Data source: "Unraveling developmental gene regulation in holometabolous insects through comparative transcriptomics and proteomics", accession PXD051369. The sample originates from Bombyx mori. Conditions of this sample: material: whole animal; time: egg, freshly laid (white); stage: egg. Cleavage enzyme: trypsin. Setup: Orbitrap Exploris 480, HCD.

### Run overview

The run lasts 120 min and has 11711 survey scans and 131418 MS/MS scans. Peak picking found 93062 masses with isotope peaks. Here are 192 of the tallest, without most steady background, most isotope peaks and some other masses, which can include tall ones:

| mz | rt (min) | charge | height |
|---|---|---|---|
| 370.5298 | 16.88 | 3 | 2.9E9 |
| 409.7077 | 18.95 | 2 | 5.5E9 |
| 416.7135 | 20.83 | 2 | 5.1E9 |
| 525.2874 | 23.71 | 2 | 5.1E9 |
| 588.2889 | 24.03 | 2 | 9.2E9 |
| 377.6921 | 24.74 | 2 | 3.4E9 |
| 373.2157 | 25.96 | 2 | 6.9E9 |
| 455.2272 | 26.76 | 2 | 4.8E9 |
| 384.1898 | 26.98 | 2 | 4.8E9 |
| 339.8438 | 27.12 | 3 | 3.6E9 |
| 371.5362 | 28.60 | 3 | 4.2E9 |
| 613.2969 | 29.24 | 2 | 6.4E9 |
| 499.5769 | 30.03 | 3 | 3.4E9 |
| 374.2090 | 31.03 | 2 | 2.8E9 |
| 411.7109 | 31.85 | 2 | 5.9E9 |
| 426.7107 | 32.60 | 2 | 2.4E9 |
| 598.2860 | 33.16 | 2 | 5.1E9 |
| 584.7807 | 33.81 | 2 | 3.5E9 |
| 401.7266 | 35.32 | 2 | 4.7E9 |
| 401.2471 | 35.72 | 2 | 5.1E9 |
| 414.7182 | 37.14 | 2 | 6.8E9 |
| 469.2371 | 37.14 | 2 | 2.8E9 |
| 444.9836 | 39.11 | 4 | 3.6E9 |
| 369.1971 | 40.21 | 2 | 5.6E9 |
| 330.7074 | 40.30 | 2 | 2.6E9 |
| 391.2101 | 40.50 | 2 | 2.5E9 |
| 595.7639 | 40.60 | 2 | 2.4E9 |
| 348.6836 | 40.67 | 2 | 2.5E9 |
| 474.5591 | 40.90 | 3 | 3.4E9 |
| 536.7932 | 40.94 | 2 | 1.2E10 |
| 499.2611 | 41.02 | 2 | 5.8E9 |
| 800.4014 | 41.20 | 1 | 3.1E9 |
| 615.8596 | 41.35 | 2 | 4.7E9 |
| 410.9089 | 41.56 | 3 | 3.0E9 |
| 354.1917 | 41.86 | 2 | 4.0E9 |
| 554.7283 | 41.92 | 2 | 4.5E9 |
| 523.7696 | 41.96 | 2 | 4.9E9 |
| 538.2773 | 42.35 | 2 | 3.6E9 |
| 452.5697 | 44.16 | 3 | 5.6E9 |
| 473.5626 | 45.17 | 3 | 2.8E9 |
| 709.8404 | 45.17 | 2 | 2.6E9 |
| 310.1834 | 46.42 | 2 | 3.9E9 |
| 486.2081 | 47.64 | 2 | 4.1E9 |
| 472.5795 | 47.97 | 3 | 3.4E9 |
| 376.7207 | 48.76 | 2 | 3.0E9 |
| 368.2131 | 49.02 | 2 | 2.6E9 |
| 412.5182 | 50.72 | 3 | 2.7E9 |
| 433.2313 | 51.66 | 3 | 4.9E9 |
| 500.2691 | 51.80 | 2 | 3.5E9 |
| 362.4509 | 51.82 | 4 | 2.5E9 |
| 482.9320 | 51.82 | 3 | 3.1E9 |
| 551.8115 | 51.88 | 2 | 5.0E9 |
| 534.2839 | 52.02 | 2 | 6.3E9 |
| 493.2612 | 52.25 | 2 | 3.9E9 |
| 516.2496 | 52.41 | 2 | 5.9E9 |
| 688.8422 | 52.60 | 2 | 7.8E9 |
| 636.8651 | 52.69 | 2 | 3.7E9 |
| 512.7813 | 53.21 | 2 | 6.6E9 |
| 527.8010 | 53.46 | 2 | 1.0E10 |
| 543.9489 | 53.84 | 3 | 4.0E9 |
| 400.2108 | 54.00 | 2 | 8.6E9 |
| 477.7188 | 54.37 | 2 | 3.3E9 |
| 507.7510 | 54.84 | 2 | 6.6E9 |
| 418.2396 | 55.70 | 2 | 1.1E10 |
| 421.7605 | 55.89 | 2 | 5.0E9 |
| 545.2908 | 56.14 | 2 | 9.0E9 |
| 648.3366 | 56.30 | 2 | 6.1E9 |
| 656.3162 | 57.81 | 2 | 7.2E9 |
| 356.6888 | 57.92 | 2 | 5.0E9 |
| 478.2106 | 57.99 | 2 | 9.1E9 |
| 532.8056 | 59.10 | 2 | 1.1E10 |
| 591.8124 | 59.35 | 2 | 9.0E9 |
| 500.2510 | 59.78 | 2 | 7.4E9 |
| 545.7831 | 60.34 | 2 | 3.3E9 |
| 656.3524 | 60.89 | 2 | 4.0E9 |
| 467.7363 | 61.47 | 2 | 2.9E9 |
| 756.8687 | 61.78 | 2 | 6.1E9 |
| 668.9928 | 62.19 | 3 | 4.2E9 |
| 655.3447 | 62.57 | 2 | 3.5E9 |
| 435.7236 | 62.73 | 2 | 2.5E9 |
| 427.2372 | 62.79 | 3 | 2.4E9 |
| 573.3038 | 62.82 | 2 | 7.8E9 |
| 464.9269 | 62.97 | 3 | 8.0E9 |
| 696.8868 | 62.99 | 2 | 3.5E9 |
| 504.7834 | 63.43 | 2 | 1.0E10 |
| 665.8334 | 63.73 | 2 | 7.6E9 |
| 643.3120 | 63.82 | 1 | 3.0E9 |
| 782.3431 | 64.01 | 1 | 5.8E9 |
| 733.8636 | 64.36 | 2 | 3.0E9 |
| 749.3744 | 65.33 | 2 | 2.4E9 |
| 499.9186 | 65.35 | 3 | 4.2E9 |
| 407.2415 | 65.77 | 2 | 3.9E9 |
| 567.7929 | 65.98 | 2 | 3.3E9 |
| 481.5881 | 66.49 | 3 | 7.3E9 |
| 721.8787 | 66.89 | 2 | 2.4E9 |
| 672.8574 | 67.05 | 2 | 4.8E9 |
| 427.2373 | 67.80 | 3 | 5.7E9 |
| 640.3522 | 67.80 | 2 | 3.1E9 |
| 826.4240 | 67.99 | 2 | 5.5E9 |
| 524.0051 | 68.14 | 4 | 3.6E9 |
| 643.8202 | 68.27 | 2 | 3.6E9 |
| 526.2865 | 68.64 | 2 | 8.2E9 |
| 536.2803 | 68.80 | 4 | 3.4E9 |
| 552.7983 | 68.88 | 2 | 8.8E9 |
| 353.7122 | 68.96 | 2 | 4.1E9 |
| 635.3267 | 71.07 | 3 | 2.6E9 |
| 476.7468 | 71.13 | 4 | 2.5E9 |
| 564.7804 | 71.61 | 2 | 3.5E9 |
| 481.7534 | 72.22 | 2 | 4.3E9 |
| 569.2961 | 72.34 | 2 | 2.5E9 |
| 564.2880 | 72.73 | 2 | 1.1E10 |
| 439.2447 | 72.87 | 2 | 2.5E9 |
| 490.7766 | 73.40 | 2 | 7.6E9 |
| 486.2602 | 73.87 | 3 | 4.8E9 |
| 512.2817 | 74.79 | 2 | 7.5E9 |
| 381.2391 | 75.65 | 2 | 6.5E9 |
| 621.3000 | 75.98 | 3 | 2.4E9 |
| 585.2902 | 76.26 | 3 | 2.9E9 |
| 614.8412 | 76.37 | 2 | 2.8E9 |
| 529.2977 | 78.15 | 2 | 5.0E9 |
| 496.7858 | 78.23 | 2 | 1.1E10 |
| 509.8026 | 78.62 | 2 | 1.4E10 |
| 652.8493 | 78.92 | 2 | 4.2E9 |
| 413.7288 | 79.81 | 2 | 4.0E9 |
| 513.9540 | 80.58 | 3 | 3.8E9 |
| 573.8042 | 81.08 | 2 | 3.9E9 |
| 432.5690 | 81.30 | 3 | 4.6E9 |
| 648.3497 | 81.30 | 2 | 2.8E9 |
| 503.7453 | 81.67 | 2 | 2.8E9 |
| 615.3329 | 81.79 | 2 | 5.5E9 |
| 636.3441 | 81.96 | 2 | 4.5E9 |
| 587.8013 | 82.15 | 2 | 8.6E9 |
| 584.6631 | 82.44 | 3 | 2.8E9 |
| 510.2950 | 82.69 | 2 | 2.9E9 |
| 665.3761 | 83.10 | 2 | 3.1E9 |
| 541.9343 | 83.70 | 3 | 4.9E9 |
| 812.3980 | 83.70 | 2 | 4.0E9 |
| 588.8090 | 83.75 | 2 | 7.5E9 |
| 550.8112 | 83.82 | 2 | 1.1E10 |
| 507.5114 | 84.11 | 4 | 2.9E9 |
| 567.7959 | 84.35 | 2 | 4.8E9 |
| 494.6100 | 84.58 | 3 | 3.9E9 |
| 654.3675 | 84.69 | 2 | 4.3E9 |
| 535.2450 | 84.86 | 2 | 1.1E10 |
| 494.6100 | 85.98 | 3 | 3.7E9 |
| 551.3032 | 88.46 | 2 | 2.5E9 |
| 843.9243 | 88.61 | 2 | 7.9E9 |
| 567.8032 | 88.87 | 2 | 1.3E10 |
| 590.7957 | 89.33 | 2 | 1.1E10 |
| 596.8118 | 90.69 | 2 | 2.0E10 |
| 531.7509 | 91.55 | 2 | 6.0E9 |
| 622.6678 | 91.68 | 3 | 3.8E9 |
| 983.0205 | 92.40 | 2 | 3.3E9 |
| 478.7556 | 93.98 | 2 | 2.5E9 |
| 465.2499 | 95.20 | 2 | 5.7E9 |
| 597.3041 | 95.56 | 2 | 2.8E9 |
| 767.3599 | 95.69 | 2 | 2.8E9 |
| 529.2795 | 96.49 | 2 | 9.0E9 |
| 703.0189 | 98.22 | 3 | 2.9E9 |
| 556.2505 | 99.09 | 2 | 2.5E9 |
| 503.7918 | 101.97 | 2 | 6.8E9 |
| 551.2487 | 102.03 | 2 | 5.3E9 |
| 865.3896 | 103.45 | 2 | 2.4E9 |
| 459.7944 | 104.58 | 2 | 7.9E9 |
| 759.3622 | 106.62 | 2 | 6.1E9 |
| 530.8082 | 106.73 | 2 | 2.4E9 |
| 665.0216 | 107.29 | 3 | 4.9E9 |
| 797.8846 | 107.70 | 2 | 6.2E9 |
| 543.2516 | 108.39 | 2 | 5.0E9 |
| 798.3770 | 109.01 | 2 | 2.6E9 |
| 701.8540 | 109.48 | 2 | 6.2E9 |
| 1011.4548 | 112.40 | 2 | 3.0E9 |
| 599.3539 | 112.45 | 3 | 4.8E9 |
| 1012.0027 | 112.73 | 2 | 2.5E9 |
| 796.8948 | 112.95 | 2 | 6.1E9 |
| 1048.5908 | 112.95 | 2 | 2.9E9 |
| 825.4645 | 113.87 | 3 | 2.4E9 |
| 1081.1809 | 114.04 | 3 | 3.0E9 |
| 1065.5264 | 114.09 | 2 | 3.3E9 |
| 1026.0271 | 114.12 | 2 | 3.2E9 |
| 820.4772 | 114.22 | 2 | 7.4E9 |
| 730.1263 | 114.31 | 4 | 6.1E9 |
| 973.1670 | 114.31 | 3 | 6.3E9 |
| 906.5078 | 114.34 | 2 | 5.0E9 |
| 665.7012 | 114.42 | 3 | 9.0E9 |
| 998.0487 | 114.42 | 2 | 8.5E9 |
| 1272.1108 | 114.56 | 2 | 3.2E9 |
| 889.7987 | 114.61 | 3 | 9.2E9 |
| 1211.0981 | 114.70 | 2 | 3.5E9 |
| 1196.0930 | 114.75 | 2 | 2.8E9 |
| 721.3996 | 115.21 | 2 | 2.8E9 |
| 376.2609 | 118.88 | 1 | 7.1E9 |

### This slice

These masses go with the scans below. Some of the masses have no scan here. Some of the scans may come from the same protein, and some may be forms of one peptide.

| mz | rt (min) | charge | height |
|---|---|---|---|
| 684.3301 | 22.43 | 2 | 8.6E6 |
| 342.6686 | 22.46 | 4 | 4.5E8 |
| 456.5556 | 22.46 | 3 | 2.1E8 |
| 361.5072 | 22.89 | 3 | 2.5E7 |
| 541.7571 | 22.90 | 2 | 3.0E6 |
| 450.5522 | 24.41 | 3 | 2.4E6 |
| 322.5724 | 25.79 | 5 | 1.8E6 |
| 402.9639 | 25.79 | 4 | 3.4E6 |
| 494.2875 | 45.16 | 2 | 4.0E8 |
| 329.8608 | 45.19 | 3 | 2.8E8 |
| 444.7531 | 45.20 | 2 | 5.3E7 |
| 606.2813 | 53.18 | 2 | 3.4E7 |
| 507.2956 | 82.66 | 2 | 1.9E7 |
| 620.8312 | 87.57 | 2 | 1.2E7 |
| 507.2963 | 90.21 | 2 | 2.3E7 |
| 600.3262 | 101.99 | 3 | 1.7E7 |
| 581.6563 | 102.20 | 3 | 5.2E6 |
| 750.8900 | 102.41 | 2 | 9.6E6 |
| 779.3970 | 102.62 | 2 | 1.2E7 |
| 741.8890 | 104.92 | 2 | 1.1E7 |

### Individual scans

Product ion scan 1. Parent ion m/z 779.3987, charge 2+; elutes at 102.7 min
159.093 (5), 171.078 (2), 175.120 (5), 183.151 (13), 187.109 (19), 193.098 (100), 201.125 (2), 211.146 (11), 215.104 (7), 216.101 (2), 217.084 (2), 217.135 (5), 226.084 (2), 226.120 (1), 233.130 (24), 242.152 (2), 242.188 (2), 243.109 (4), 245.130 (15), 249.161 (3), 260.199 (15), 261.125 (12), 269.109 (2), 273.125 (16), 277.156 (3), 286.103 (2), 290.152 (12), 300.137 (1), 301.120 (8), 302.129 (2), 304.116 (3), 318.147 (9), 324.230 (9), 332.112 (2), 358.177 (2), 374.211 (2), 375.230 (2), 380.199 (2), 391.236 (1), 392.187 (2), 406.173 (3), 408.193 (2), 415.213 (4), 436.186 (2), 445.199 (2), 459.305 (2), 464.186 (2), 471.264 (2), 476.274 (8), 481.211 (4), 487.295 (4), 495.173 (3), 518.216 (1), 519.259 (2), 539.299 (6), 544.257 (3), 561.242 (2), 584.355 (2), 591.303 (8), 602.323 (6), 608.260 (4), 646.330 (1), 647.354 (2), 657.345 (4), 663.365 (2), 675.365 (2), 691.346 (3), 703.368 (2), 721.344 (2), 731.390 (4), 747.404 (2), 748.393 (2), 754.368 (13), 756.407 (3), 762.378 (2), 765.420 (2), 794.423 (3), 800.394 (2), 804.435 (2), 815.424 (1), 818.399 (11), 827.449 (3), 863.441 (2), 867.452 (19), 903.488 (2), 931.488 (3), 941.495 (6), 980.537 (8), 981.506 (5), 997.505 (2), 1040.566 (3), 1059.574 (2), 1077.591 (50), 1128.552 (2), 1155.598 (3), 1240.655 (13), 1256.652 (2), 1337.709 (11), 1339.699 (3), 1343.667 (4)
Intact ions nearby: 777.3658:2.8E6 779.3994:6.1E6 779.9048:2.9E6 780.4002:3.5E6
Ion assignments: 260.199 = y(2)+ +LK; 375.230 = y(3)+ +D; 476.274 = y(4)+ +T; 591.303 = y(5)+ +D; 754.368 = y(6)+ +Y; 867.452 = y(7)+ +L; 980.537 = y(8)+ +I; 1077.591 = y(9)+ +P; 539.299 = y(9)++; 1240.655 = y(10)+ +Y; 1337.709 = y(11)+ +P; 318.147 = b(2)+ +(+57.02)-YP; 481.211 = b(3)+ +Y; 691.346 = b(5)+ +PI; 804.435 = b(6)+ +L; 242.188 = y(2)-H2O+; 1059.574 = y(9)-H2O+; 300.137 = b(2)-H2O+; 193.098 = a(1)+; 290.152 = a(2)+; 183.151 = internal-PI-CO; 211.146 = internal-PI; 217.084 = internal-DT; 233.130 = internal-PY-CO; 249.161 = internal-LY-CO; 261.125 = internal-PY; 277.156 = internal-LY; 324.230 = internal-PIL; 332.112 = internal-DTD; 358.177 = internal-PYP; 374.211 = internal-YPI; 392.187 = internal-LYD; 445.199 = internal-DTDL; 471.264 = internal-PYPI; 487.295 = internal-YPIL; 495.173 = internal-YDTD; 602.323 = internal-PILYD; 703.368 = internal-PILYDT
Likeliest peptide: (+57.02)-YPYPILYDTDLK
How sure: 0.75
From: Apolipophorins (A0A8R2AKU9), if the peptide is right

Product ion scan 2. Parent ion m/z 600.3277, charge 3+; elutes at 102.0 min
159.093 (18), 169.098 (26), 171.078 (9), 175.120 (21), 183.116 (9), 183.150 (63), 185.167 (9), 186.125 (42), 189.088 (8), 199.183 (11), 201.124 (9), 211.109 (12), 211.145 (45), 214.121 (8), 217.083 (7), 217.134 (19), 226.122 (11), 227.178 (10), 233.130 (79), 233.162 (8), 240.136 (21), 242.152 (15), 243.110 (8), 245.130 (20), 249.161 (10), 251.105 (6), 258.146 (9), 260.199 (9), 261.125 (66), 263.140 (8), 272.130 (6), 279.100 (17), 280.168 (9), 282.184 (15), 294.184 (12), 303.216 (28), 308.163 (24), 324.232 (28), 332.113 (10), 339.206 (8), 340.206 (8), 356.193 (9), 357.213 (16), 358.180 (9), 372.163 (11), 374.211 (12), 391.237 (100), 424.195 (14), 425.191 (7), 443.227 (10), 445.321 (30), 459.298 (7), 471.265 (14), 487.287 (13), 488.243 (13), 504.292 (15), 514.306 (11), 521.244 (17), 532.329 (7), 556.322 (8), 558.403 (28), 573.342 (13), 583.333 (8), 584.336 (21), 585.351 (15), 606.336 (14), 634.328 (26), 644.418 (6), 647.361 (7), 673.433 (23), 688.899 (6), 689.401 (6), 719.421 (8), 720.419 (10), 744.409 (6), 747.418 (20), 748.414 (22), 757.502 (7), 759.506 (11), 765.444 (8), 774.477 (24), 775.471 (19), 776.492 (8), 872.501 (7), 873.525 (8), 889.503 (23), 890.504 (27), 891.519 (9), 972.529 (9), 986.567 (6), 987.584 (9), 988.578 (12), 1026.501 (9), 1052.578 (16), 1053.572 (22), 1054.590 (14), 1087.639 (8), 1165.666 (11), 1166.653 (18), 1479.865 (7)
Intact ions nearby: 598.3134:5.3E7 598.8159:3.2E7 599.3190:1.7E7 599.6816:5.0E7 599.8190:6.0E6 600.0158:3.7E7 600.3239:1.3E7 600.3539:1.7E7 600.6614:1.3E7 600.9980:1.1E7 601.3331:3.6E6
Ion assignments: 260.199 = y(2)+ +LK; 445.321 = y(3)+ +K(+57.02); 558.403 = y(4)+ +L; 673.433 = y(5)+ +D; 774.477 = y(6)+ +T; 889.503 = y(7)+ +D; 1052.578 = y(8)+ +Y; 1165.666 = y(9)+ +L; 583.333 = y(9)++; 261.125 = b(2)+ +YP; 424.195 = b(3)+ +Y; 521.244 = b(4)+ +P; 634.328 = b(5)+ +I; 747.418 = b(6)+ +L; 243.110 = b(2)-H2O+; 233.130 = a(2)+; 606.336 = a(5)+; 719.421 = a(6)+; 324.232 = internal-PIL; 332.113 = internal-DTD; 358.180 = internal-PYP; 374.211 = internal-YPI; 471.265 = internal-PYPI
Likeliest peptide: YPYPILYDTDLK(+57.02)LK
How sure: 0.75
Close rivals: YPYPILYDTDLKLK(+57.02) (0.10)
Positional isomers that this scan does not fully resolve.
From: Apolipophorins (A0A8R2AKU9)

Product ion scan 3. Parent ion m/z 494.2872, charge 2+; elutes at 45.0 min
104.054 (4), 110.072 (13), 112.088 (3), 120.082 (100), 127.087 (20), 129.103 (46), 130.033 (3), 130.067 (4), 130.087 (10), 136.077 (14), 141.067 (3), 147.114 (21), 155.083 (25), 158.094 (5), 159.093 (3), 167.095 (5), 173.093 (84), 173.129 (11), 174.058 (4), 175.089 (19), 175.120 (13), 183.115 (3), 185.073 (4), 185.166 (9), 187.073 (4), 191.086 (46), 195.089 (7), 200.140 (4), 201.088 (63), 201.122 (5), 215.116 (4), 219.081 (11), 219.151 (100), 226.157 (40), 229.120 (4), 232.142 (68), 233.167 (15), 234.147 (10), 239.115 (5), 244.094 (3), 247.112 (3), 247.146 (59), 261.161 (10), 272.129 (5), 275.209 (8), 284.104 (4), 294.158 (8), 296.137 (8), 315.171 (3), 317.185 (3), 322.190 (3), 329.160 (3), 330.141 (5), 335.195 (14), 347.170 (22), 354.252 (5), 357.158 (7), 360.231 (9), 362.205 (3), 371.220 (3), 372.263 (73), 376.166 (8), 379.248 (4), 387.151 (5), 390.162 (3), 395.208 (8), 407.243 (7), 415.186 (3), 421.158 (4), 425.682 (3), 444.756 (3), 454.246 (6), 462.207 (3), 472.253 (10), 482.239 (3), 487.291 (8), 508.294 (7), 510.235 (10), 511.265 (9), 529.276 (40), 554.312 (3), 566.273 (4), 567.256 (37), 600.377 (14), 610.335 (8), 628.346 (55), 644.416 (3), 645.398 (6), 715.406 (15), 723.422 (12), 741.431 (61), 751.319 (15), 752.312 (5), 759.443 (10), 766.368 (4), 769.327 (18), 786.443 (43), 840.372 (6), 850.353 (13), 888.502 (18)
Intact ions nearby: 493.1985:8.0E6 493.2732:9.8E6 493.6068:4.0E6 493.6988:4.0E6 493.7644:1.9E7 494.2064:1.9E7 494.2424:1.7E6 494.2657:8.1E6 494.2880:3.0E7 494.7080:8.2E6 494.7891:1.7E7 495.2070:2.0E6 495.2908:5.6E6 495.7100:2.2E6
Ion assignments: 147.114 = y(1)+ +K; 234.147 = y(2)+ +S; 335.195 = y(3)+ +T; 472.253 = y(4)+ +H; 529.276 = y(5)+ +G; 628.346 = y(6)+ +V; 741.431 = y(7)+ +L; 371.220 = y(7)++; 888.502 = y(8)+ +F; 444.756 = y(8)++; 247.146 = b(2)+ +VF; 360.231 = b(3)+ +L; 129.103 = y(1)-H2O+; 130.087 = y(1)-NH3+; 317.185 = y(3)-H2O+; 454.246 = y(4)-H2O+; 511.265 = y(5)-H2O+; 610.335 = y(6)-H2O+; 723.422 = y(7)-H2O+; 219.151 = a(2)+; 294.158 = internal-VGH; 296.137 = internal-GHT; 395.208 = internal-VGHT; 407.243 = internal-LVGH; 110.072 = imm(H); 120.082 = imm(F)
Likeliest peptide: VFLVGHTSK
How sure: 0.99
From: Apolipophorins (A0A8R2AKU9)

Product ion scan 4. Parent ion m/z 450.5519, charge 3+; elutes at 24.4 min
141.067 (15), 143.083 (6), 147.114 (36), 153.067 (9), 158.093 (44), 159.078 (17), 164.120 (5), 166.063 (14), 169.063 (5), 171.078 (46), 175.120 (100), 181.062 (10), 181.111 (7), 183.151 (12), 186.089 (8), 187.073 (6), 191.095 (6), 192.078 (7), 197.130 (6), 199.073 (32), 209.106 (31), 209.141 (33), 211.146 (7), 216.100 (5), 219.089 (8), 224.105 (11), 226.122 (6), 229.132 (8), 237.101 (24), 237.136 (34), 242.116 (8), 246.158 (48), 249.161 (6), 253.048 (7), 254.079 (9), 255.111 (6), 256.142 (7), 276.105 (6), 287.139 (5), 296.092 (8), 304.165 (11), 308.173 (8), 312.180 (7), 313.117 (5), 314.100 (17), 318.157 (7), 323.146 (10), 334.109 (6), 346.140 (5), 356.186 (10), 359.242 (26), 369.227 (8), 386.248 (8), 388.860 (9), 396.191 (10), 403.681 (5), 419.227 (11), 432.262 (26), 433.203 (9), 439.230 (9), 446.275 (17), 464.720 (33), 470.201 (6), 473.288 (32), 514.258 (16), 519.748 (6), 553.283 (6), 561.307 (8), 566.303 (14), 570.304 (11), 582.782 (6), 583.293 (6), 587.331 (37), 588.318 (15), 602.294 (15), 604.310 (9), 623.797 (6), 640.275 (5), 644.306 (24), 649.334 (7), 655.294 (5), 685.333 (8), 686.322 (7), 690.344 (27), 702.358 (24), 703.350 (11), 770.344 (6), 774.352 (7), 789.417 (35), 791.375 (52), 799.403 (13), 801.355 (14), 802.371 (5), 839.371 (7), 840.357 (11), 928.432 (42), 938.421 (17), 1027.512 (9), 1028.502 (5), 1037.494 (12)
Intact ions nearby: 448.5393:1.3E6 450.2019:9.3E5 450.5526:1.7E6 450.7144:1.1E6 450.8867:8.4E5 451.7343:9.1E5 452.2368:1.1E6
Ion assignments: 175.120 = y(1)+ +R; 304.165 = y(2)+ +E; 432.262 = y(3)+ +K; 644.306 = y(5)+ +D(-18.01)D; 791.375 = y(6)+ +F; 396.191 = y(6)++; 928.432 = y(7)+ +H; 464.720 = y(7)++; 1027.512 = y(8)+ +V; 514.258 = y(8)++; 582.782 = y(9)++ +H; 388.860 = y(9)+++; 186.089 = b(2)+ +NA; 323.146 = b(3)+ +H; 287.139 = y(2)-NH3+; 774.352 = y(6)-NH3+; 169.063 = b(2)-NH3+; 158.093 = a(2)+; 308.173 = internal-AHV
Likeliest peptide: NAHVHFD(-18.01)DKER
How sure: 0.45
Close rivals: NAHVHFDD(-18.01)KER (0.45)
Positional isomers that this scan does not fully resolve.
From: Apolipophorins (A0A8R2AKU9)

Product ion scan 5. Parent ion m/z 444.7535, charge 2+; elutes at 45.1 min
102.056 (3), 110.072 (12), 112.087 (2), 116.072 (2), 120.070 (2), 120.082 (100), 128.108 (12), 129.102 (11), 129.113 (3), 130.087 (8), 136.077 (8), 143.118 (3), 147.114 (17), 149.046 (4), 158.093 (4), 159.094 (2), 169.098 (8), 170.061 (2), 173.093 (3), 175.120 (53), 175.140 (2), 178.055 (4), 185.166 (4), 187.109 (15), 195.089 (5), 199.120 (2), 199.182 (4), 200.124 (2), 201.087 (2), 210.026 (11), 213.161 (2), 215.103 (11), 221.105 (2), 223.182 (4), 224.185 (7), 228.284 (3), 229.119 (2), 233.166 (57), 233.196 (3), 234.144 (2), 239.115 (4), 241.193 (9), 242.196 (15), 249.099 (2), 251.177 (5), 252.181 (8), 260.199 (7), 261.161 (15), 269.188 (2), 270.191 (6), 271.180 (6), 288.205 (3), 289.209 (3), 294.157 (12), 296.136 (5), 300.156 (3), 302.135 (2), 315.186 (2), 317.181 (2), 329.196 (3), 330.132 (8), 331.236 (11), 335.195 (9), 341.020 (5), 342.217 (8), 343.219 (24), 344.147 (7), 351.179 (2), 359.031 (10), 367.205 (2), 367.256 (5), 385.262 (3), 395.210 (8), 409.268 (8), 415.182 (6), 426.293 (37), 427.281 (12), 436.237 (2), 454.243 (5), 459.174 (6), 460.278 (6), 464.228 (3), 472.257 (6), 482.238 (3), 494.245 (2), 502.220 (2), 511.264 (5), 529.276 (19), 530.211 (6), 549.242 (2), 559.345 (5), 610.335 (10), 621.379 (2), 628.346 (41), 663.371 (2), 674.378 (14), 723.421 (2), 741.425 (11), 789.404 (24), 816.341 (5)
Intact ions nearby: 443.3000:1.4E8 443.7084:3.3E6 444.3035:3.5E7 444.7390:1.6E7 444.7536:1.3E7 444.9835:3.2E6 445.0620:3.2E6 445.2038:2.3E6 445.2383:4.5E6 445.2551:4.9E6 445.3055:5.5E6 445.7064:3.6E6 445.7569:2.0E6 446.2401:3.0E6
Against scan 3, this peptide measures about 99.07 Da lighter. The peaks in common include that scan's y(1)+, y(2)+, y(3)+, y(4)+, y(5)+, y(6)+ and y(7)+. Moved by the same mass: that scan's b(3)+ to 261.161 (b(2)+ here).
Ion assignments: 147.114 = y(1)+ +K; 234.144 = y(2)+ +S; 335.195 = y(3)+ +T; 472.257 = y(4)+ +H; 529.276 = y(5)+ +G; 628.346 = y(6)+ +V; 741.425 = y(7)+ +L; 261.161 = b(2)+ +FL; 129.102 = y(1)-H2O+; 130.087 = y(1)-NH3+; 317.181 = y(3)-H2O+; 454.243 = y(4)-H2O+; 511.264 = y(5)-H2O+; 610.335 = y(6)-H2O+; 723.421 = y(7)-H2O+; 342.217 = b(3)-H2O+; 233.166 = a(2)+; 436.237 = precursor-NH3++; 294.157 = internal-VGH; 296.136 = internal-GHT; 110.072 = imm(H); 120.082 = imm(F)
Likeliest peptide: FLVGHTSK
How sure: 0.99
From: Apolipophorins (A0A8R2AKU9)

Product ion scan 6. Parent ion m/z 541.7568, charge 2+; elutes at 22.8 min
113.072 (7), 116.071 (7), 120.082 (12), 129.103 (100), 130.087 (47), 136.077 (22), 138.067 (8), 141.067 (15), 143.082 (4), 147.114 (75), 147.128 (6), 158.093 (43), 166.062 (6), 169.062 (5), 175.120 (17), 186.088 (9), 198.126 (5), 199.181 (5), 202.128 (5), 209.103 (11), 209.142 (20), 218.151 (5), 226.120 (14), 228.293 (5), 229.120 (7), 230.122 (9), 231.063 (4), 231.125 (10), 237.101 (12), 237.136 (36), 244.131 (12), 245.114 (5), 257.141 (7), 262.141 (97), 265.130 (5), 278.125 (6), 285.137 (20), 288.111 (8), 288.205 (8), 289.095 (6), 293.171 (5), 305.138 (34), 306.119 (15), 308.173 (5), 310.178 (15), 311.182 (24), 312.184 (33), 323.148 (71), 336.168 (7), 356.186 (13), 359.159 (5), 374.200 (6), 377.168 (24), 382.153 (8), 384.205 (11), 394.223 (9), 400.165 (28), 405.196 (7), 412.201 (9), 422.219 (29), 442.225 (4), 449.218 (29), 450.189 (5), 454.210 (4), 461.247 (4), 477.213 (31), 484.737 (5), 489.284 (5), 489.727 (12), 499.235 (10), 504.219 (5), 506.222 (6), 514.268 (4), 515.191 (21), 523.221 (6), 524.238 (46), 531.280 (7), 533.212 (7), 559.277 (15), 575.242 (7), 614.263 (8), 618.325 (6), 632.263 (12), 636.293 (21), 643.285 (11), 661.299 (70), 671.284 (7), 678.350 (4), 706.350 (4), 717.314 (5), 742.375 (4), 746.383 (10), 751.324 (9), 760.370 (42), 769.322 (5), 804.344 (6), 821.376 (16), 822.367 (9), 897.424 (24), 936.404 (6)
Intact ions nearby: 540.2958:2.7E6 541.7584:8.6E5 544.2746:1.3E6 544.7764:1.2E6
Ion assignments: 147.114 = y(1)+ +K; 262.141 = y(2)+ +D; 377.168 = y(3)+ +D; 524.238 = y(4)+ +F; 661.299 = y(5)+ +H; 760.370 = y(6)+ +V; 897.424 = y(7)+ +H; 449.218 = y(7)++; 484.737 = y(8)++ +A; 186.088 = b(2)+ +NA; 323.148 = b(3)+ +H; 422.219 = b(4)+ +V; 559.277 = b(5)+ +H; 706.350 = b(6)+ +F; 821.376 = b(7)+ +D; 936.404 = b(8)+ +D; 129.103 = y(1)-H2O+; 130.087 = y(1)-NH3+; 244.131 = y(2)-H2O+; 245.114 = y(2)-NH3+; 359.159 = y(3)-H2O+; 643.285 = y(5)-H2O+; 169.062 = b(2)-NH3+; 305.138 = b(3)-H2O+; 306.119 = b(3)-NH3+; 804.344 = b(7)-NH3+; 158.093 = a(2)+; 394.223 = a(4)+; 531.280 = a(5)+; 678.350 = a(6)+; 209.103 = internal-AH; 209.142 = internal-HV-CO; 231.063 = internal-DD; 237.136 = internal-HV; 257.141 = internal-HF-CO; 285.137 = internal-HF; 308.173 = internal-AHV; 384.205 = internal-VHF; 400.165 = internal-HFD; 499.235 = internal-VHFD; 515.191 = internal-HFDD; 120.082 = imm(F)
Likeliest peptide: NAHVHFDDK
How sure: 0.99
From: Apolipophorins (A0A8R2AKU9)

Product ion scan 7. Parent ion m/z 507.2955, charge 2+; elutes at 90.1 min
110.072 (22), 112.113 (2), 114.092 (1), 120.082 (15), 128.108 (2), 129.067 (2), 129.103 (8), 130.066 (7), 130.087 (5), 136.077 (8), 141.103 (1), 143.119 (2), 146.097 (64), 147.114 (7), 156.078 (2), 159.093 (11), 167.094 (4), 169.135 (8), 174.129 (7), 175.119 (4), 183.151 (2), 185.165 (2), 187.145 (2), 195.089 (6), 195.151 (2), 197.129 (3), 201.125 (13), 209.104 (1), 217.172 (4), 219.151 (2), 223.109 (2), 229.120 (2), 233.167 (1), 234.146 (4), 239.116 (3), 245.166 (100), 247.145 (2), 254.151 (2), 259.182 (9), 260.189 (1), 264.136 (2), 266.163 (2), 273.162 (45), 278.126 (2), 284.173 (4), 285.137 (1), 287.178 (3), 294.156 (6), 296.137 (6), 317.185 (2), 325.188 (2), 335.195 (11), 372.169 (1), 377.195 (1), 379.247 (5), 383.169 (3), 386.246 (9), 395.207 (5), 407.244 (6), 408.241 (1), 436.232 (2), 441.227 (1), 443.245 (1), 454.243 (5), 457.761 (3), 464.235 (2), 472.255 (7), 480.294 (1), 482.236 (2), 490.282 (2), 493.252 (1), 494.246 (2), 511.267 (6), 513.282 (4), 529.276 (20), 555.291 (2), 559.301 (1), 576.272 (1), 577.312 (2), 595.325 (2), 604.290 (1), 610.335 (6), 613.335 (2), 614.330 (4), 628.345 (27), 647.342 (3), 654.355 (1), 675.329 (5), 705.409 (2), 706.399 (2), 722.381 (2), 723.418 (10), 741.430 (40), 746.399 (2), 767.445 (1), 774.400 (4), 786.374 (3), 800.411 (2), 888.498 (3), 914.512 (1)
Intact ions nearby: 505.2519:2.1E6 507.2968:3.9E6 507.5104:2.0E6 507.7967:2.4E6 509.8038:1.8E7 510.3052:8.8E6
Relative to scan 3, this peptide measures about 26.02 Da heavier. Shared peaks include that scan's y(1)+, y(2)+, y(3)+, y(4)+, y(5)+, y(6)+, y(7)+ and y(8)+. Shifted by that mass: that scan's b(2)+ to 273.162, b(3)+ to 386.246.
Ion assignments: 147.114 = y(1)+ +K; 234.146 = y(2)+ +S; 335.195 = y(3)+ +T; 472.255 = y(4)+ +H; 529.276 = y(5)+ +G; 628.345 = y(6)+ +V; 741.430 = y(7)+ +L; 888.498 = y(8)+ +F; 273.162 = b(2)+ +(+26.02)-VF; 386.246 = b(3)+ +L; 129.103 = y(1)-H2O+; 130.087 = y(1)-NH3+; 317.185 = y(3)-H2O+; 454.243 = y(4)-H2O+; 511.267 = y(5)-H2O+; 610.335 = y(6)-H2O+; 723.418 = y(7)-H2O+; 245.166 = a(2)+; 167.094 = internal-GH-CO; 195.089 = internal-GH; 239.116 = internal-HT; 278.126 = internal-GHT-H2O; 294.156 = internal-VGH; 296.137 = internal-GHT; 383.169 = internal-GHTS; 395.207 = internal-VGHT; 407.244 = internal-LVGH; 110.072 = imm(H); 120.082 = imm(F)
Likeliest peptide: (+26.02)-VFLVGHTSK
How sure: 0.70
From: Apolipophorins (A0A8R2AKU9), if the peptide is right

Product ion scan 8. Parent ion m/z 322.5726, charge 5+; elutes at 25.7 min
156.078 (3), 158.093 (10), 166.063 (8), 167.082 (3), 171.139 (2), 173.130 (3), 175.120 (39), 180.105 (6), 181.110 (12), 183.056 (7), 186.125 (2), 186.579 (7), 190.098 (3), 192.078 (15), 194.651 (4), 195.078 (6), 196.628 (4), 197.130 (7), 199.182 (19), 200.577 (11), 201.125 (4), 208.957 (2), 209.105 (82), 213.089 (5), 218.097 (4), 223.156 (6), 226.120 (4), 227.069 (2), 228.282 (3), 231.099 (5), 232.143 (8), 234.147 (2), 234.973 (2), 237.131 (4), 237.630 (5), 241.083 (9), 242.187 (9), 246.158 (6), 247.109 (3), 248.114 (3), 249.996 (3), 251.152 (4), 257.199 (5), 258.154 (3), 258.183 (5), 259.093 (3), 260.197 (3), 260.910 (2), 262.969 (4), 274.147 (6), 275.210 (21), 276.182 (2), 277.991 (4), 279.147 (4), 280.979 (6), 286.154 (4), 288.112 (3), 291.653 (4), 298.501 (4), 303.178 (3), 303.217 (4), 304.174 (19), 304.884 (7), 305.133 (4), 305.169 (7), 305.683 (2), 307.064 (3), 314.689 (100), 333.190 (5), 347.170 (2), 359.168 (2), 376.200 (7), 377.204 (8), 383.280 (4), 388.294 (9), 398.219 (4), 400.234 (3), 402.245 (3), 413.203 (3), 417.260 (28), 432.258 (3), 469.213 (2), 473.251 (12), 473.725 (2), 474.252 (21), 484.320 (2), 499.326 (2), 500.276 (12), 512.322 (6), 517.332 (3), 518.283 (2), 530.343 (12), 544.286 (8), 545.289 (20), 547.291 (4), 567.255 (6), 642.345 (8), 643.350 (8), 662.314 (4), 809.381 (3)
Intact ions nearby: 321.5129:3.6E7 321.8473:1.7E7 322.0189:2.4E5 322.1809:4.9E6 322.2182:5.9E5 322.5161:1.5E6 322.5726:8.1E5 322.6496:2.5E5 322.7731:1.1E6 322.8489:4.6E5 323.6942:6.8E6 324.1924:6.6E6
Ion assignments: 175.120 = y(1)+ +R; 432.258 = y(3)+ +KE; 547.291 = y(4)+ +D; 274.147 = y(4)++; 662.314 = y(5)+ +D; 809.381 = y(6)+ +F; 473.725 = y(7)++ +H; 242.187 = b(2)+ +LK; 158.093 = y(1)-NH3+; 286.154 = y(2)-H2O+
Likeliest peptide: LKNAHVHFDDKER
How sure: 0.90
From: Apolipophorins (A0A8R2AKU9)

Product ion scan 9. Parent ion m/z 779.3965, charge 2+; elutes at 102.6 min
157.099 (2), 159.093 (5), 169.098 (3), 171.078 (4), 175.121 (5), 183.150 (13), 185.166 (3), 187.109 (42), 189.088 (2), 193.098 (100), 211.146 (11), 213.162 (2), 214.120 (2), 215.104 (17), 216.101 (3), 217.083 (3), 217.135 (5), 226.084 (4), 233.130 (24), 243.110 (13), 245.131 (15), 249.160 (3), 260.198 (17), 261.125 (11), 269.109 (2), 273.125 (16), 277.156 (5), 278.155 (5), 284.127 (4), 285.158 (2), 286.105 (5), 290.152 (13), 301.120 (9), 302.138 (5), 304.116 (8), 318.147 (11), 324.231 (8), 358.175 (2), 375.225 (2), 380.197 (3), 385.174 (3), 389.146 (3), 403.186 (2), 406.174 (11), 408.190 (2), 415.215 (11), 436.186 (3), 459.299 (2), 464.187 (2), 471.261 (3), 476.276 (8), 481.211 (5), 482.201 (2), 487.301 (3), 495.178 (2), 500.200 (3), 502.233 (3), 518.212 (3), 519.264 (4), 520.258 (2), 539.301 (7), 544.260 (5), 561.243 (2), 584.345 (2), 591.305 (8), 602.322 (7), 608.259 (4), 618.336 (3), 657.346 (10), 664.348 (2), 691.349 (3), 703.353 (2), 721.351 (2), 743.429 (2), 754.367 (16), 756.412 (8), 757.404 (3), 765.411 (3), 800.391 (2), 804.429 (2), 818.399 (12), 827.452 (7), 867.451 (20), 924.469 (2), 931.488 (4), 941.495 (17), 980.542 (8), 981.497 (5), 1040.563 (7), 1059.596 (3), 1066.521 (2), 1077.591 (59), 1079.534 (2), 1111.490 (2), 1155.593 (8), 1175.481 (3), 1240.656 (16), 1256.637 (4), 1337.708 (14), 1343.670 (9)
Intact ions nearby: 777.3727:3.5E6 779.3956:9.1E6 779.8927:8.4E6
Ion assignments: 260.198 = y(2)+ +LK; 375.225 = y(3)+ +D; 476.276 = y(4)+ +T; 591.305 = y(5)+ +D; 754.367 = y(6)+ +Y; 867.451 = y(7)+ +L; 980.542 = y(8)+ +I; 1077.591 = y(9)+ +P; 539.301 = y(9)++; 1240.656 = y(10)+ +Y; 1337.708 = y(11)+ +P; 318.147 = b(2)+ +(+57.02)-YP; 481.211 = b(3)+ +Y; 691.349 = b(5)+ +PI; 804.429 = b(6)+ +L; 193.098 = a(1)+; 290.152 = a(2)+; 324.231 = internal-PIL; 471.261 = internal-PYPI; 495.178 = internal-YDTD; 584.345 = internal-PYPIL; 602.322 = internal-PILYD
Likeliest peptide: (+57.02)-YPYPILYDTDLK
How sure: 0.85
From: Apolipophorins (A0A8R2AKU9)

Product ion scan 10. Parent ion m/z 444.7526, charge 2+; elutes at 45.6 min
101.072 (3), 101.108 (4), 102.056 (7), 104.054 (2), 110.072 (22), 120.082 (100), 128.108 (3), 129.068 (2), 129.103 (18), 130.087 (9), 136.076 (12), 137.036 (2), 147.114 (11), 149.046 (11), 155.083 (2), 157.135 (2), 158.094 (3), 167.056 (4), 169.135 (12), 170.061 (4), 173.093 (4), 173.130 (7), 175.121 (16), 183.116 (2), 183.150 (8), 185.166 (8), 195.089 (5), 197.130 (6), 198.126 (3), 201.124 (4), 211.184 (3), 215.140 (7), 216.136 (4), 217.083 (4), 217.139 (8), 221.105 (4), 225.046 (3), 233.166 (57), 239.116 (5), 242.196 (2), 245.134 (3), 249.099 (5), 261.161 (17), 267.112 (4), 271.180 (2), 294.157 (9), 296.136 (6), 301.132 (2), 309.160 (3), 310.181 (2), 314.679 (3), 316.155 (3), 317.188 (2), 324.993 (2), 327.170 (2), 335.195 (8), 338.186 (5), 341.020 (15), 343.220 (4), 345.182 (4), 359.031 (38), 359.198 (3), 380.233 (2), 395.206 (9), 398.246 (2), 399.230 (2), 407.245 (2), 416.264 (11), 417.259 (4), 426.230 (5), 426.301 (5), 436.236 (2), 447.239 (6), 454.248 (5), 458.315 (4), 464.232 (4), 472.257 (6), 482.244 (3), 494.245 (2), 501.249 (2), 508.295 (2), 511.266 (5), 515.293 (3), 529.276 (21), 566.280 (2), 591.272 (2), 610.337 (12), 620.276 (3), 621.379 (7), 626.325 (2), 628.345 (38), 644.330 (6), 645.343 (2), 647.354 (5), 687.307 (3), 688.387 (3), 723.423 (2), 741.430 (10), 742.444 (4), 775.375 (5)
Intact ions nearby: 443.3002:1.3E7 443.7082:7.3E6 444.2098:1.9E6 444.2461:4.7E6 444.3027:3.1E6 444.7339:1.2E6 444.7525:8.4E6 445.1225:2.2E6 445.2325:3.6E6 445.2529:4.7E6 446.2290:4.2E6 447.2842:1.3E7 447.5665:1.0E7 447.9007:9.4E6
Same precursor as scan 5. Shared peaks include that scan's b(2)+, y(1)+, y(3)+, y(4)+, y(5)+, y(6)+ and y(7)+.
Ion assignments: 147.114 = y(1)+ +K; 335.195 = y(3)+ +TS; 472.257 = y(4)+ +H; 529.276 = y(5)+ +G; 628.345 = y(6)+ +V; 314.679 = y(6)++; 741.430 = y(7)+ +L; 261.161 = b(2)+ +FL; 129.103 = y(1)-H2O+; 130.087 = y(1)-NH3+; 216.136 = y(2)-H2O+; 317.188 = y(3)-H2O+; 454.248 = y(4)-H2O+; 511.266 = y(5)-H2O+; 610.337 = y(6)-H2O+; 723.423 = y(7)-H2O+; 233.166 = a(2)+; 436.236 = precursor-NH3++; 195.089 = internal-GH; 221.105 = internal-HT-H2O; 239.116 = internal-HT; 294.157 = internal-VGH; 296.136 = internal-GHT; 395.206 = internal-VGHT; 407.245 = internal-LVGH; 101.108 = imm(K); 110.072 = imm(H); 120.082 = imm(F)
Likeliest peptide: FLVGHTSK
How sure: 0.99
From: Apolipophorins (A0A8R2AKU9)

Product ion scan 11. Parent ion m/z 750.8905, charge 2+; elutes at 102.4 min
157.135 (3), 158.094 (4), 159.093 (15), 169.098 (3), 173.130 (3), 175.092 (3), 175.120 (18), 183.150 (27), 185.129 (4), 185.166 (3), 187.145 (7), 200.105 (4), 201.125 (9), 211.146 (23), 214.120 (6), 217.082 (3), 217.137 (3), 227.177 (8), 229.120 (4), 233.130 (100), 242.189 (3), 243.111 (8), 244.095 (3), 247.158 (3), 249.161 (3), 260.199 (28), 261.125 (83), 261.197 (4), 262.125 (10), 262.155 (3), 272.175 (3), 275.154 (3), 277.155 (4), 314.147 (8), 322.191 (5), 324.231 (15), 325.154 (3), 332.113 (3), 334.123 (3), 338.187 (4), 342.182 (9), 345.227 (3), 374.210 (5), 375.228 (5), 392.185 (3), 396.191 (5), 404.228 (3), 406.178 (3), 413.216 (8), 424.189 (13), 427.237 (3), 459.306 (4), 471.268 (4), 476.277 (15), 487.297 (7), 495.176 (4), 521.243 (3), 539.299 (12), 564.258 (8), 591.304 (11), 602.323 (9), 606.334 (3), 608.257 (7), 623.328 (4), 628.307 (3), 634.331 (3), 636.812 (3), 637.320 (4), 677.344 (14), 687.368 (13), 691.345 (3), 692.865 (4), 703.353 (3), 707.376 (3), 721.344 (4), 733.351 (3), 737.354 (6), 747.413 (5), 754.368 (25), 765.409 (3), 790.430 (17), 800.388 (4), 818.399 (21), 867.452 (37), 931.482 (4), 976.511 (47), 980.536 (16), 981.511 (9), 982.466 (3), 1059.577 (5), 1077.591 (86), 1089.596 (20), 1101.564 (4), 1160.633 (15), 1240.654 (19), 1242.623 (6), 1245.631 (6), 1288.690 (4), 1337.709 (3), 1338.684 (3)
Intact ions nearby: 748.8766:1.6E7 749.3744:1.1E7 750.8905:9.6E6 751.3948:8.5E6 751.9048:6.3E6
Relative to scan 9, this peptide measures about 57.01 Da lighter. The peaks in common include scan 9's y(5)+, y(6)+, y(7)+, y(8)+, y(9)+, y(9)++, y(10)+ and y(11)+. Shifted by that mass: scan 9's b(3)+ to 424.189, b(5)+ to 634.331, b(6)+ to 747.413.
Ion assignments: 260.199 = y(2)+ +LK; 375.228 = y(3)+ +D; 476.277 = y(4)+ +T; 591.304 = y(5)+ +D; 754.368 = y(6)+ +Y; 867.452 = y(7)+ +L; 980.536 = y(8)+ +I; 1077.591 = y(9)+ +P; 539.299 = y(9)++; 1240.654 = y(10)+ +Y; 1337.709 = y(11)+ +P; 261.125 = b(2)+ +YP; 424.189 = b(3)+ +Y; 521.243 = b(4)+ +P; 634.331 = b(5)+ +I; 747.413 = b(6)+ +L; 242.189 = y(2)-H2O+; 1059.577 = y(9)-H2O+; 406.178 = b(3)-H2O+; 233.130 = a(2)+; 396.191 = a(3)+; 606.334 = a(5)+; 183.150 = internal-PI-CO; 201.125 = internal-DL-CO; 211.146 = internal-PI; 217.082 = internal-DT; 227.177 = internal-IL; 229.120 = internal-DL; 249.161 = internal-LY-CO; 277.155 = internal-LY; 324.231 = internal-PIL; 332.113 = internal-DTD; 374.210 = internal-YPI; 392.185 = internal-LYD; 487.297 = internal-YPIL; 495.176 = internal-YDTD; 602.323 = internal-PILYD
Likeliest peptide: YPYPILYDTDLK
How sure: 0.99
From: Apolipophorins (A0A8R2AKU9)
Likely also present: VNQAIWLLC(+57.02)TGAR, 2+, precursor 751.40. Ions: 175.120 = y(1)+; 214.120 = b(2)+; 342.182 = b(3)+; 404.228 = y(4)+; 413.216 = b(4)+; 564.258 = y(5)+; 677.344 = y(6)+; 790.430 = y(7)+; 976.511 = y(8)+; 1089.596 = y(9)+; 1160.633 = y(10)+; 1288.690 = y(11)+

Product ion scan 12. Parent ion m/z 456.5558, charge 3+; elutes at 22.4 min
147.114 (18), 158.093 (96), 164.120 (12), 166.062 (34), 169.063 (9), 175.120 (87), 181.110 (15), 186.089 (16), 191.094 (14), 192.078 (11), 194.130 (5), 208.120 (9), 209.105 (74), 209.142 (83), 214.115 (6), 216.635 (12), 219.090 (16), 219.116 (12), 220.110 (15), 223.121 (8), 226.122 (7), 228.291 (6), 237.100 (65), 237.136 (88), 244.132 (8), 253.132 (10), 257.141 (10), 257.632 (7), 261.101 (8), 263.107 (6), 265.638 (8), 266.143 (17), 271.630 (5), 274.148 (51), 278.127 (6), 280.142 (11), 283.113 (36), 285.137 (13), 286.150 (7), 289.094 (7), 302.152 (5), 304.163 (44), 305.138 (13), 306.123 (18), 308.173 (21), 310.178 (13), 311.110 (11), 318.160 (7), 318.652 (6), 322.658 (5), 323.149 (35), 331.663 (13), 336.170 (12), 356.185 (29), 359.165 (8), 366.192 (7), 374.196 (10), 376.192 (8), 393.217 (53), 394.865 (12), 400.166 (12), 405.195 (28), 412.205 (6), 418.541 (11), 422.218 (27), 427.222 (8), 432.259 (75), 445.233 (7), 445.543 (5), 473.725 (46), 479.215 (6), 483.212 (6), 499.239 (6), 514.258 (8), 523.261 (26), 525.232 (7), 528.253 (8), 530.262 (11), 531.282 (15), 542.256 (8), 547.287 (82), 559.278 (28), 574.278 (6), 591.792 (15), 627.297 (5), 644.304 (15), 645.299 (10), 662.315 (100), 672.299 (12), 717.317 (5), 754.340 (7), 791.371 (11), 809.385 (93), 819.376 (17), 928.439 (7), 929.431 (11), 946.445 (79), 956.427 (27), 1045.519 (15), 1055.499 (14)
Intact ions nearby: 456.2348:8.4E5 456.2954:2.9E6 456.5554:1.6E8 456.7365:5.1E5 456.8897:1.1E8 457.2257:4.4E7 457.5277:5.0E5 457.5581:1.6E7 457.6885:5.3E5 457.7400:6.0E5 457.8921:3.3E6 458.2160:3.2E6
Against scan 8, this peptide measures about 241.18 Da lighter. Recurring here: scan 8's y(1)+, y(3)+, y(4)+, y(4)++, y(5)+, y(6)+ and y(7)++.
Ion assignments: 175.120 = y(1)+ +R; 304.163 = y(2)+ +E; 432.259 = y(3)+ +K; 216.635 = y(3)++; 547.287 = y(4)+ +D; 274.148 = y(4)++; 662.315 = y(5)+ +D; 331.663 = y(5)++; 809.385 = y(6)+ +F; 405.195 = y(6)++; 946.445 = y(7)+ +H; 473.725 = y(7)++; 1045.519 = y(8)+ +V; 523.261 = y(8)++; 591.792 = y(9)++ +H; 394.865 = y(9)+++; 418.541 = y(10)+++ +A; 186.089 = b(2)+ +NA; 323.149 = b(3)+ +H; 422.218 = b(4)+ +V; 559.278 = b(5)+ +H; 280.142 = b(5)++; 286.150 = y(2)-H2O+; 208.120 = y(3)-NH3++; 530.262 = y(4)-NH3+; 644.304 = y(5)-H2O+; 322.658 = y(5)-H2O++; 791.371 = y(6)-H2O+; 928.439 = y(7)-H2O+; 514.258 = y(8)-H2O++; 169.063 = b(2)-NH3+; 305.138 = b(3)-H2O+; 306.123 = b(3)-NH3+; 542.256 = b(5)-NH3+; 271.630 = b(5)-NH3++; 158.093 = a(2)+; 531.282 = a(5)+; 181.110 = internal-AH-CO; 209.105 = internal-AH; 209.142 = internal-HV-CO; 237.136 = internal-HV; 244.132 = internal-DK; 257.141 = internal-HF-CO; 285.137 = internal-HF; 308.173 = internal-AHV; 374.196 = internal-HVH; 400.166 = internal-HFD; 445.233 = internal-AHVH
Likeliest peptide: NAHVHFDDKER
How sure: 0.99
From: Apolipophorins (A0A8R2AKU9)

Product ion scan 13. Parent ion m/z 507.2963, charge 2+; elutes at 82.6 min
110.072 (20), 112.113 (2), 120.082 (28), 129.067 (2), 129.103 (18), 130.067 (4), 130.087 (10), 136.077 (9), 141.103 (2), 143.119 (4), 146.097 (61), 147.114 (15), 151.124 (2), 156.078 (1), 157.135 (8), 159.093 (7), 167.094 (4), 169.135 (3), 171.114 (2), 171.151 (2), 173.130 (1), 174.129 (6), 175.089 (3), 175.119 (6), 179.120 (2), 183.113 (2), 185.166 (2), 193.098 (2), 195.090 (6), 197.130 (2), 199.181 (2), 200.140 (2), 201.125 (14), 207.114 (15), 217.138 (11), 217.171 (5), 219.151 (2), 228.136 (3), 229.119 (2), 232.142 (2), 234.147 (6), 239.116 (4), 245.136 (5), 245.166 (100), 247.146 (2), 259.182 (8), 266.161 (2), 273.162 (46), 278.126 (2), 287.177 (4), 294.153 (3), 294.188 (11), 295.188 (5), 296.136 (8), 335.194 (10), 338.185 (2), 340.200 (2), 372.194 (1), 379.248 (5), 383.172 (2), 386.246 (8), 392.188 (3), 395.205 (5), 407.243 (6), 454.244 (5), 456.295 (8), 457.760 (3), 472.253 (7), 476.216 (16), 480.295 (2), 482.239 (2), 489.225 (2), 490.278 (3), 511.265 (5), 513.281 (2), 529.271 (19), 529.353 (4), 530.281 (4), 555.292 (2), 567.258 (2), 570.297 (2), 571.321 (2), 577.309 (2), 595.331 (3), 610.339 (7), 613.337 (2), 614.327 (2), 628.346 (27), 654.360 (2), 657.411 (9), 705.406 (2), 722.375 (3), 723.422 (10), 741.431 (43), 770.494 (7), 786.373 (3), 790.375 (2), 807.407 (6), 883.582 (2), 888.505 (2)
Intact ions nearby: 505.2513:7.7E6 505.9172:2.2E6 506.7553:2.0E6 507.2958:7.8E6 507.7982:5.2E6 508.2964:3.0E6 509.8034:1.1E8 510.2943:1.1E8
Compared with scan 3, the neutral mass is about 26.02 Da heavier. Shared peaks include that scan's y(1)+, y(2)+, y(3)+, y(4)+, y(5)+, y(6)+, y(7)+ and y(8)+. Shifted by that mass: scan 3's b(2)+ to 273.162, b(3)+ to 386.246.
Ion assignments: 147.114 = y(1)+ +K; 234.147 = y(2)+ +S; 335.194 = y(3)+ +T; 472.253 = y(4)+ +H; 529.271 = y(5)+ +G; 628.346 = y(6)+ +V; 741.431 = y(7)+ +L; 888.505 = y(8)+ +F; 273.162 = b(2)+ +(+26.02)-VF; 386.246 = b(3)+ +L; 340.200 = b(6)++ +VGH; 129.103 = y(1)-H2O+; 130.087 = y(1)-NH3+; 454.244 = y(4)-H2O+; 511.265 = y(5)-H2O+; 610.339 = y(6)-H2O+; 723.422 = y(7)-H2O+; 245.166 = a(2)+; 167.094 = internal-GH-CO; 195.090 = internal-GH; 239.116 = internal-HT; 278.126 = internal-GHT-H2O; 296.136 = internal-GHT; 383.172 = internal-GHTS; 395.205 = internal-VGHT; 407.243 = internal-LVGH; 110.072 = imm(H); 120.082 = imm(F)
Likeliest peptide: (+26.02)-VFLVGHTSK
How sure: 0.85
From: Apolipophorins (A0A8R2AKU9)

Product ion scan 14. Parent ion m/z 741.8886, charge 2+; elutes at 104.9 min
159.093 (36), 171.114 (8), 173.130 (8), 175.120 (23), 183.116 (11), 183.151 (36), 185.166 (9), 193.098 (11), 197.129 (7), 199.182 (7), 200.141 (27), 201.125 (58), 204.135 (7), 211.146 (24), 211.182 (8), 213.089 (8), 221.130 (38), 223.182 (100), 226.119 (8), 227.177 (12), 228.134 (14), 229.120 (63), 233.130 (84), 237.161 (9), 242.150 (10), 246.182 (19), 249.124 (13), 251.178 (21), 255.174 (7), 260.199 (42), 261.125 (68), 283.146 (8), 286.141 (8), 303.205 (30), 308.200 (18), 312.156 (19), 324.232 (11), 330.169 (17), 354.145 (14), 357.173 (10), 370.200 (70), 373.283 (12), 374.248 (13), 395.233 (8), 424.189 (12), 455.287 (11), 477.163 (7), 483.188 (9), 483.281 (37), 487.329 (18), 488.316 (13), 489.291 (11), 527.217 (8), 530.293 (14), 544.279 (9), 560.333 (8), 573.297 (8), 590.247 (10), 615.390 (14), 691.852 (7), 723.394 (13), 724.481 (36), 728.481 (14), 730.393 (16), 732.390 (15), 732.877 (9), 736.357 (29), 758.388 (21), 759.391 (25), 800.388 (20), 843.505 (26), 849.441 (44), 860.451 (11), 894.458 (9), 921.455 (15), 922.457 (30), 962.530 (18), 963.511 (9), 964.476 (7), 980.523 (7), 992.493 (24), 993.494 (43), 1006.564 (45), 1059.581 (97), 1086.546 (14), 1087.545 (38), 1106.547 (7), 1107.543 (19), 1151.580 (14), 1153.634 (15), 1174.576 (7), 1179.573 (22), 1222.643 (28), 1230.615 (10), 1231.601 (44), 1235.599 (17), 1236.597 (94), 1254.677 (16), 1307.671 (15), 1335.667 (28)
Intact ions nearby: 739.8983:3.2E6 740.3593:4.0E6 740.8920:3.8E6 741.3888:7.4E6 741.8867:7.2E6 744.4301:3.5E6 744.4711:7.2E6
Ion assignments: 260.199 = y(2)+ +LK; 573.297 = y(5)+ +D(-18.01)TD; 736.357 = y(6)+ +Y; 849.441 = y(7)+ +L; 962.530 = y(8)+ +I; 1059.581 = y(9)+ +P; 530.293 = y(9)++; 1222.643 = y(10)+ +Y; 261.125 = b(2)+ +YP; 424.189 = b(3)+ +Y; 233.130 = a(2)+; 732.877 = precursor-H2O++; 312.156 = internal-TDL-H2O; 324.232 = internal-PIL; 330.169 = internal-TDL; 477.163 = internal-YD(-18.01)TD
Likeliest peptide: YPYPILYD(-18.01)TDLK
How sure: 0.35
Close rivals: YPYPILYDTD(-18.01)LK (0.30); YPYPILYDT(-18.01)DLK (0.20)
Positional isomers that this scan does not fully resolve.
From: Apolipophorins (A0A8R2AKU9)

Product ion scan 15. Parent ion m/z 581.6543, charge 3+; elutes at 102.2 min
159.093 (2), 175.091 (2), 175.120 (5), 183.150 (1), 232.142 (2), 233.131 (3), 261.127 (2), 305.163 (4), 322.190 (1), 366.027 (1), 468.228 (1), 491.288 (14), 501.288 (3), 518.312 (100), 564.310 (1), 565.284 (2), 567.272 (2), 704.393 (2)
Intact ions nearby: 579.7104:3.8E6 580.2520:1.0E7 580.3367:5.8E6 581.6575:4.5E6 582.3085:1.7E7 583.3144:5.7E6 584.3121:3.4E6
Ion assignments: no assignments
Likeliest peptide: no reliable match

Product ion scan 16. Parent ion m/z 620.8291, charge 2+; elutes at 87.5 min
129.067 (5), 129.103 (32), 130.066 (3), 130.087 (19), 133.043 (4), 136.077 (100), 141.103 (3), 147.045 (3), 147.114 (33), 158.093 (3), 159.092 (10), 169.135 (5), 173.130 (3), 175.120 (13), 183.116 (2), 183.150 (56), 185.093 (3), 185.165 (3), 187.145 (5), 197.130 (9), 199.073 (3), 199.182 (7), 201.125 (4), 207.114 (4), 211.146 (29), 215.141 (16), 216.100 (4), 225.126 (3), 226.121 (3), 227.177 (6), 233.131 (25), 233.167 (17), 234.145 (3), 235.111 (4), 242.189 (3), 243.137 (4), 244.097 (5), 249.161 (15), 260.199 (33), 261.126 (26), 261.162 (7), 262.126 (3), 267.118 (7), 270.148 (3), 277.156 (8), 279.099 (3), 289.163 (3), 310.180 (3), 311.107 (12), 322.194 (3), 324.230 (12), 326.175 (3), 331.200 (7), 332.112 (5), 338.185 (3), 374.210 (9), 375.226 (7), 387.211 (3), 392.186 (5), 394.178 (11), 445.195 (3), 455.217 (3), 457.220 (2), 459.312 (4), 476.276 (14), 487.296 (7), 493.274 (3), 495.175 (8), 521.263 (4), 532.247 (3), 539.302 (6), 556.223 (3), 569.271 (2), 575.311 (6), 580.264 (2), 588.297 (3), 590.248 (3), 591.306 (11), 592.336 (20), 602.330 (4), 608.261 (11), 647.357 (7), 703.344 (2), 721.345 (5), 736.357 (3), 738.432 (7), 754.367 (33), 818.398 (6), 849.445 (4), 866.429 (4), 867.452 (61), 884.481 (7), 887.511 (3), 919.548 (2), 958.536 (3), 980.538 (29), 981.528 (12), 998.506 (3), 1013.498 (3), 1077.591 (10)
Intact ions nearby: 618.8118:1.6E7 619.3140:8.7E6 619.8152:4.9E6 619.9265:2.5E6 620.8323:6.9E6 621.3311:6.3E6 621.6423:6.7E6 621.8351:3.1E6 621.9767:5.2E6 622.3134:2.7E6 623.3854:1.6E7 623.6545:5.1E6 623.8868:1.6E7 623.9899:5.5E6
Relative to scan 11, this peptide measures about 260.12 Da lighter. The peaks in common include that scan's y(3)+, y(4)+, y(5)+, y(6)+, y(7)+, y(8)+, y(9)+ and y(9)++. Shifted by that mass: that scan's b(5)+ to 374.210 (b(3)+ here), b(6)+ to 487.296 (b(4)+ here).
Ion assignments: 147.114 = y(1)+ +K; 260.199 = y(2)+ +L; 375.226 = y(3)+ +D; 476.276 = y(4)+ +T; 591.306 = y(5)+ +D; 754.367 = y(6)+ +Y; 867.452 = y(7)+ +L; 980.538 = y(8)+ +I; 1077.591 = y(9)+ +P; 539.302 = y(9)++; 261.126 = b(2)+ +YP; 374.210 = b(3)+ +I; 487.296 = b(4)+ +L; 866.429 = b(7)+ +YDT; 129.103 = y(1)-H2O+; 130.087 = y(1)-NH3+; 242.189 = y(2)-H2O+; 736.357 = y(6)-H2O+; 849.445 = y(7)-H2O+; 233.131 = a(2)+; 183.150 = internal-PI-CO; 199.182 = internal-IL-CO; 211.146 = internal-PI; 227.177 = internal-IL; 249.161 = internal-LY-CO; 277.156 = internal-LY; 279.099 = internal-YD; 324.230 = internal-PIL; 332.112 = internal-DTD; 392.186 = internal-LYD; 445.195 = internal-DTDL; 495.175 = internal-YDTD; 136.077 = imm(Y)
Likeliest peptide: YPILYDTDLK
How sure: 0.99
From: Apolipophorins (A0A8R2AKU9)

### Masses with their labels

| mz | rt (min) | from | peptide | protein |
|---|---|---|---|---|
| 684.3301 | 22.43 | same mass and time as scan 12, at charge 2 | NAHVHFDDKER | Apolipophorins (A0A8R2AKU9) |
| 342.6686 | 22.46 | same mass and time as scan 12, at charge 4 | NAHVHFDDKER | Apolipophorins (A0A8R2AKU9) |
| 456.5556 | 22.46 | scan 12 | NAHVHFDDKER | Apolipophorins (A0A8R2AKU9) |
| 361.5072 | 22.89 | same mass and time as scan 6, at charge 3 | NAHVHFDDK | Apolipophorins (A0A8R2AKU9) |
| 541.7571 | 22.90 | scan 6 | NAHVHFDDK | Apolipophorins (A0A8R2AKU9) |
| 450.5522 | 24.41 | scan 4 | NAHVHFD(-18.01)DKER (site uncertain) | Apolipophorins (A0A8R2AKU9) |
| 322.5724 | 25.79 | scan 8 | LKNAHVHFDDKER | Apolipophorins (A0A8R2AKU9) |
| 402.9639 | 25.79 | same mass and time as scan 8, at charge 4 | LKNAHVHFDDKER | Apolipophorins (A0A8R2AKU9) |
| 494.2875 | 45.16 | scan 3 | VFLVGHTSK | Apolipophorins (A0A8R2AKU9) |
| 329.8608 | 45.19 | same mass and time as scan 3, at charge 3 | VFLVGHTSK | Apolipophorins (A0A8R2AKU9) |
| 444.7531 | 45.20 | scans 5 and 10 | FLVGHTSK | Apolipophorins (A0A8R2AKU9) |
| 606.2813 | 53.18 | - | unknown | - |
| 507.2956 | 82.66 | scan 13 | (+26.02)-VFLVGHTSK | Apolipophorins (A0A8R2AKU9) |
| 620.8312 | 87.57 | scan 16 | YPILYDTDLK | Apolipophorins (A0A8R2AKU9) |
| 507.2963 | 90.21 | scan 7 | (+26.02)-VFLVGHTSK (uncertain) | Apolipophorins (A0A8R2AKU9), if the peptide is right |
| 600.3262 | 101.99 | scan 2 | YPYPILYDTDLK(+57.02)LK (site uncertain) | Apolipophorins (A0A8R2AKU9) |
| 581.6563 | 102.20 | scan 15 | unknown | - |
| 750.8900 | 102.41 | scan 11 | YPYPILYDTDLK | Apolipophorins (A0A8R2AKU9) |
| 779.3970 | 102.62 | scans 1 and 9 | (+57.02)-YPYPILYDTDLK | Apolipophorins (A0A8R2AKU9) |
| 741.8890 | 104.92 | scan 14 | YPYPILYD(-18.01)TDLK (site uncertain) | Apolipophorins (A0A8R2AKU9) |

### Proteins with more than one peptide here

- Scans 2, 3, 4, 5, 6, 8, 9, 10, 11, 12, 13, 14 and 16: 8 peptides of Apolipophorins (A0A8R2AKU9). These scans cover residues 3060-3093 of its 3314 residues. Scans 1 and 7 may belong here too.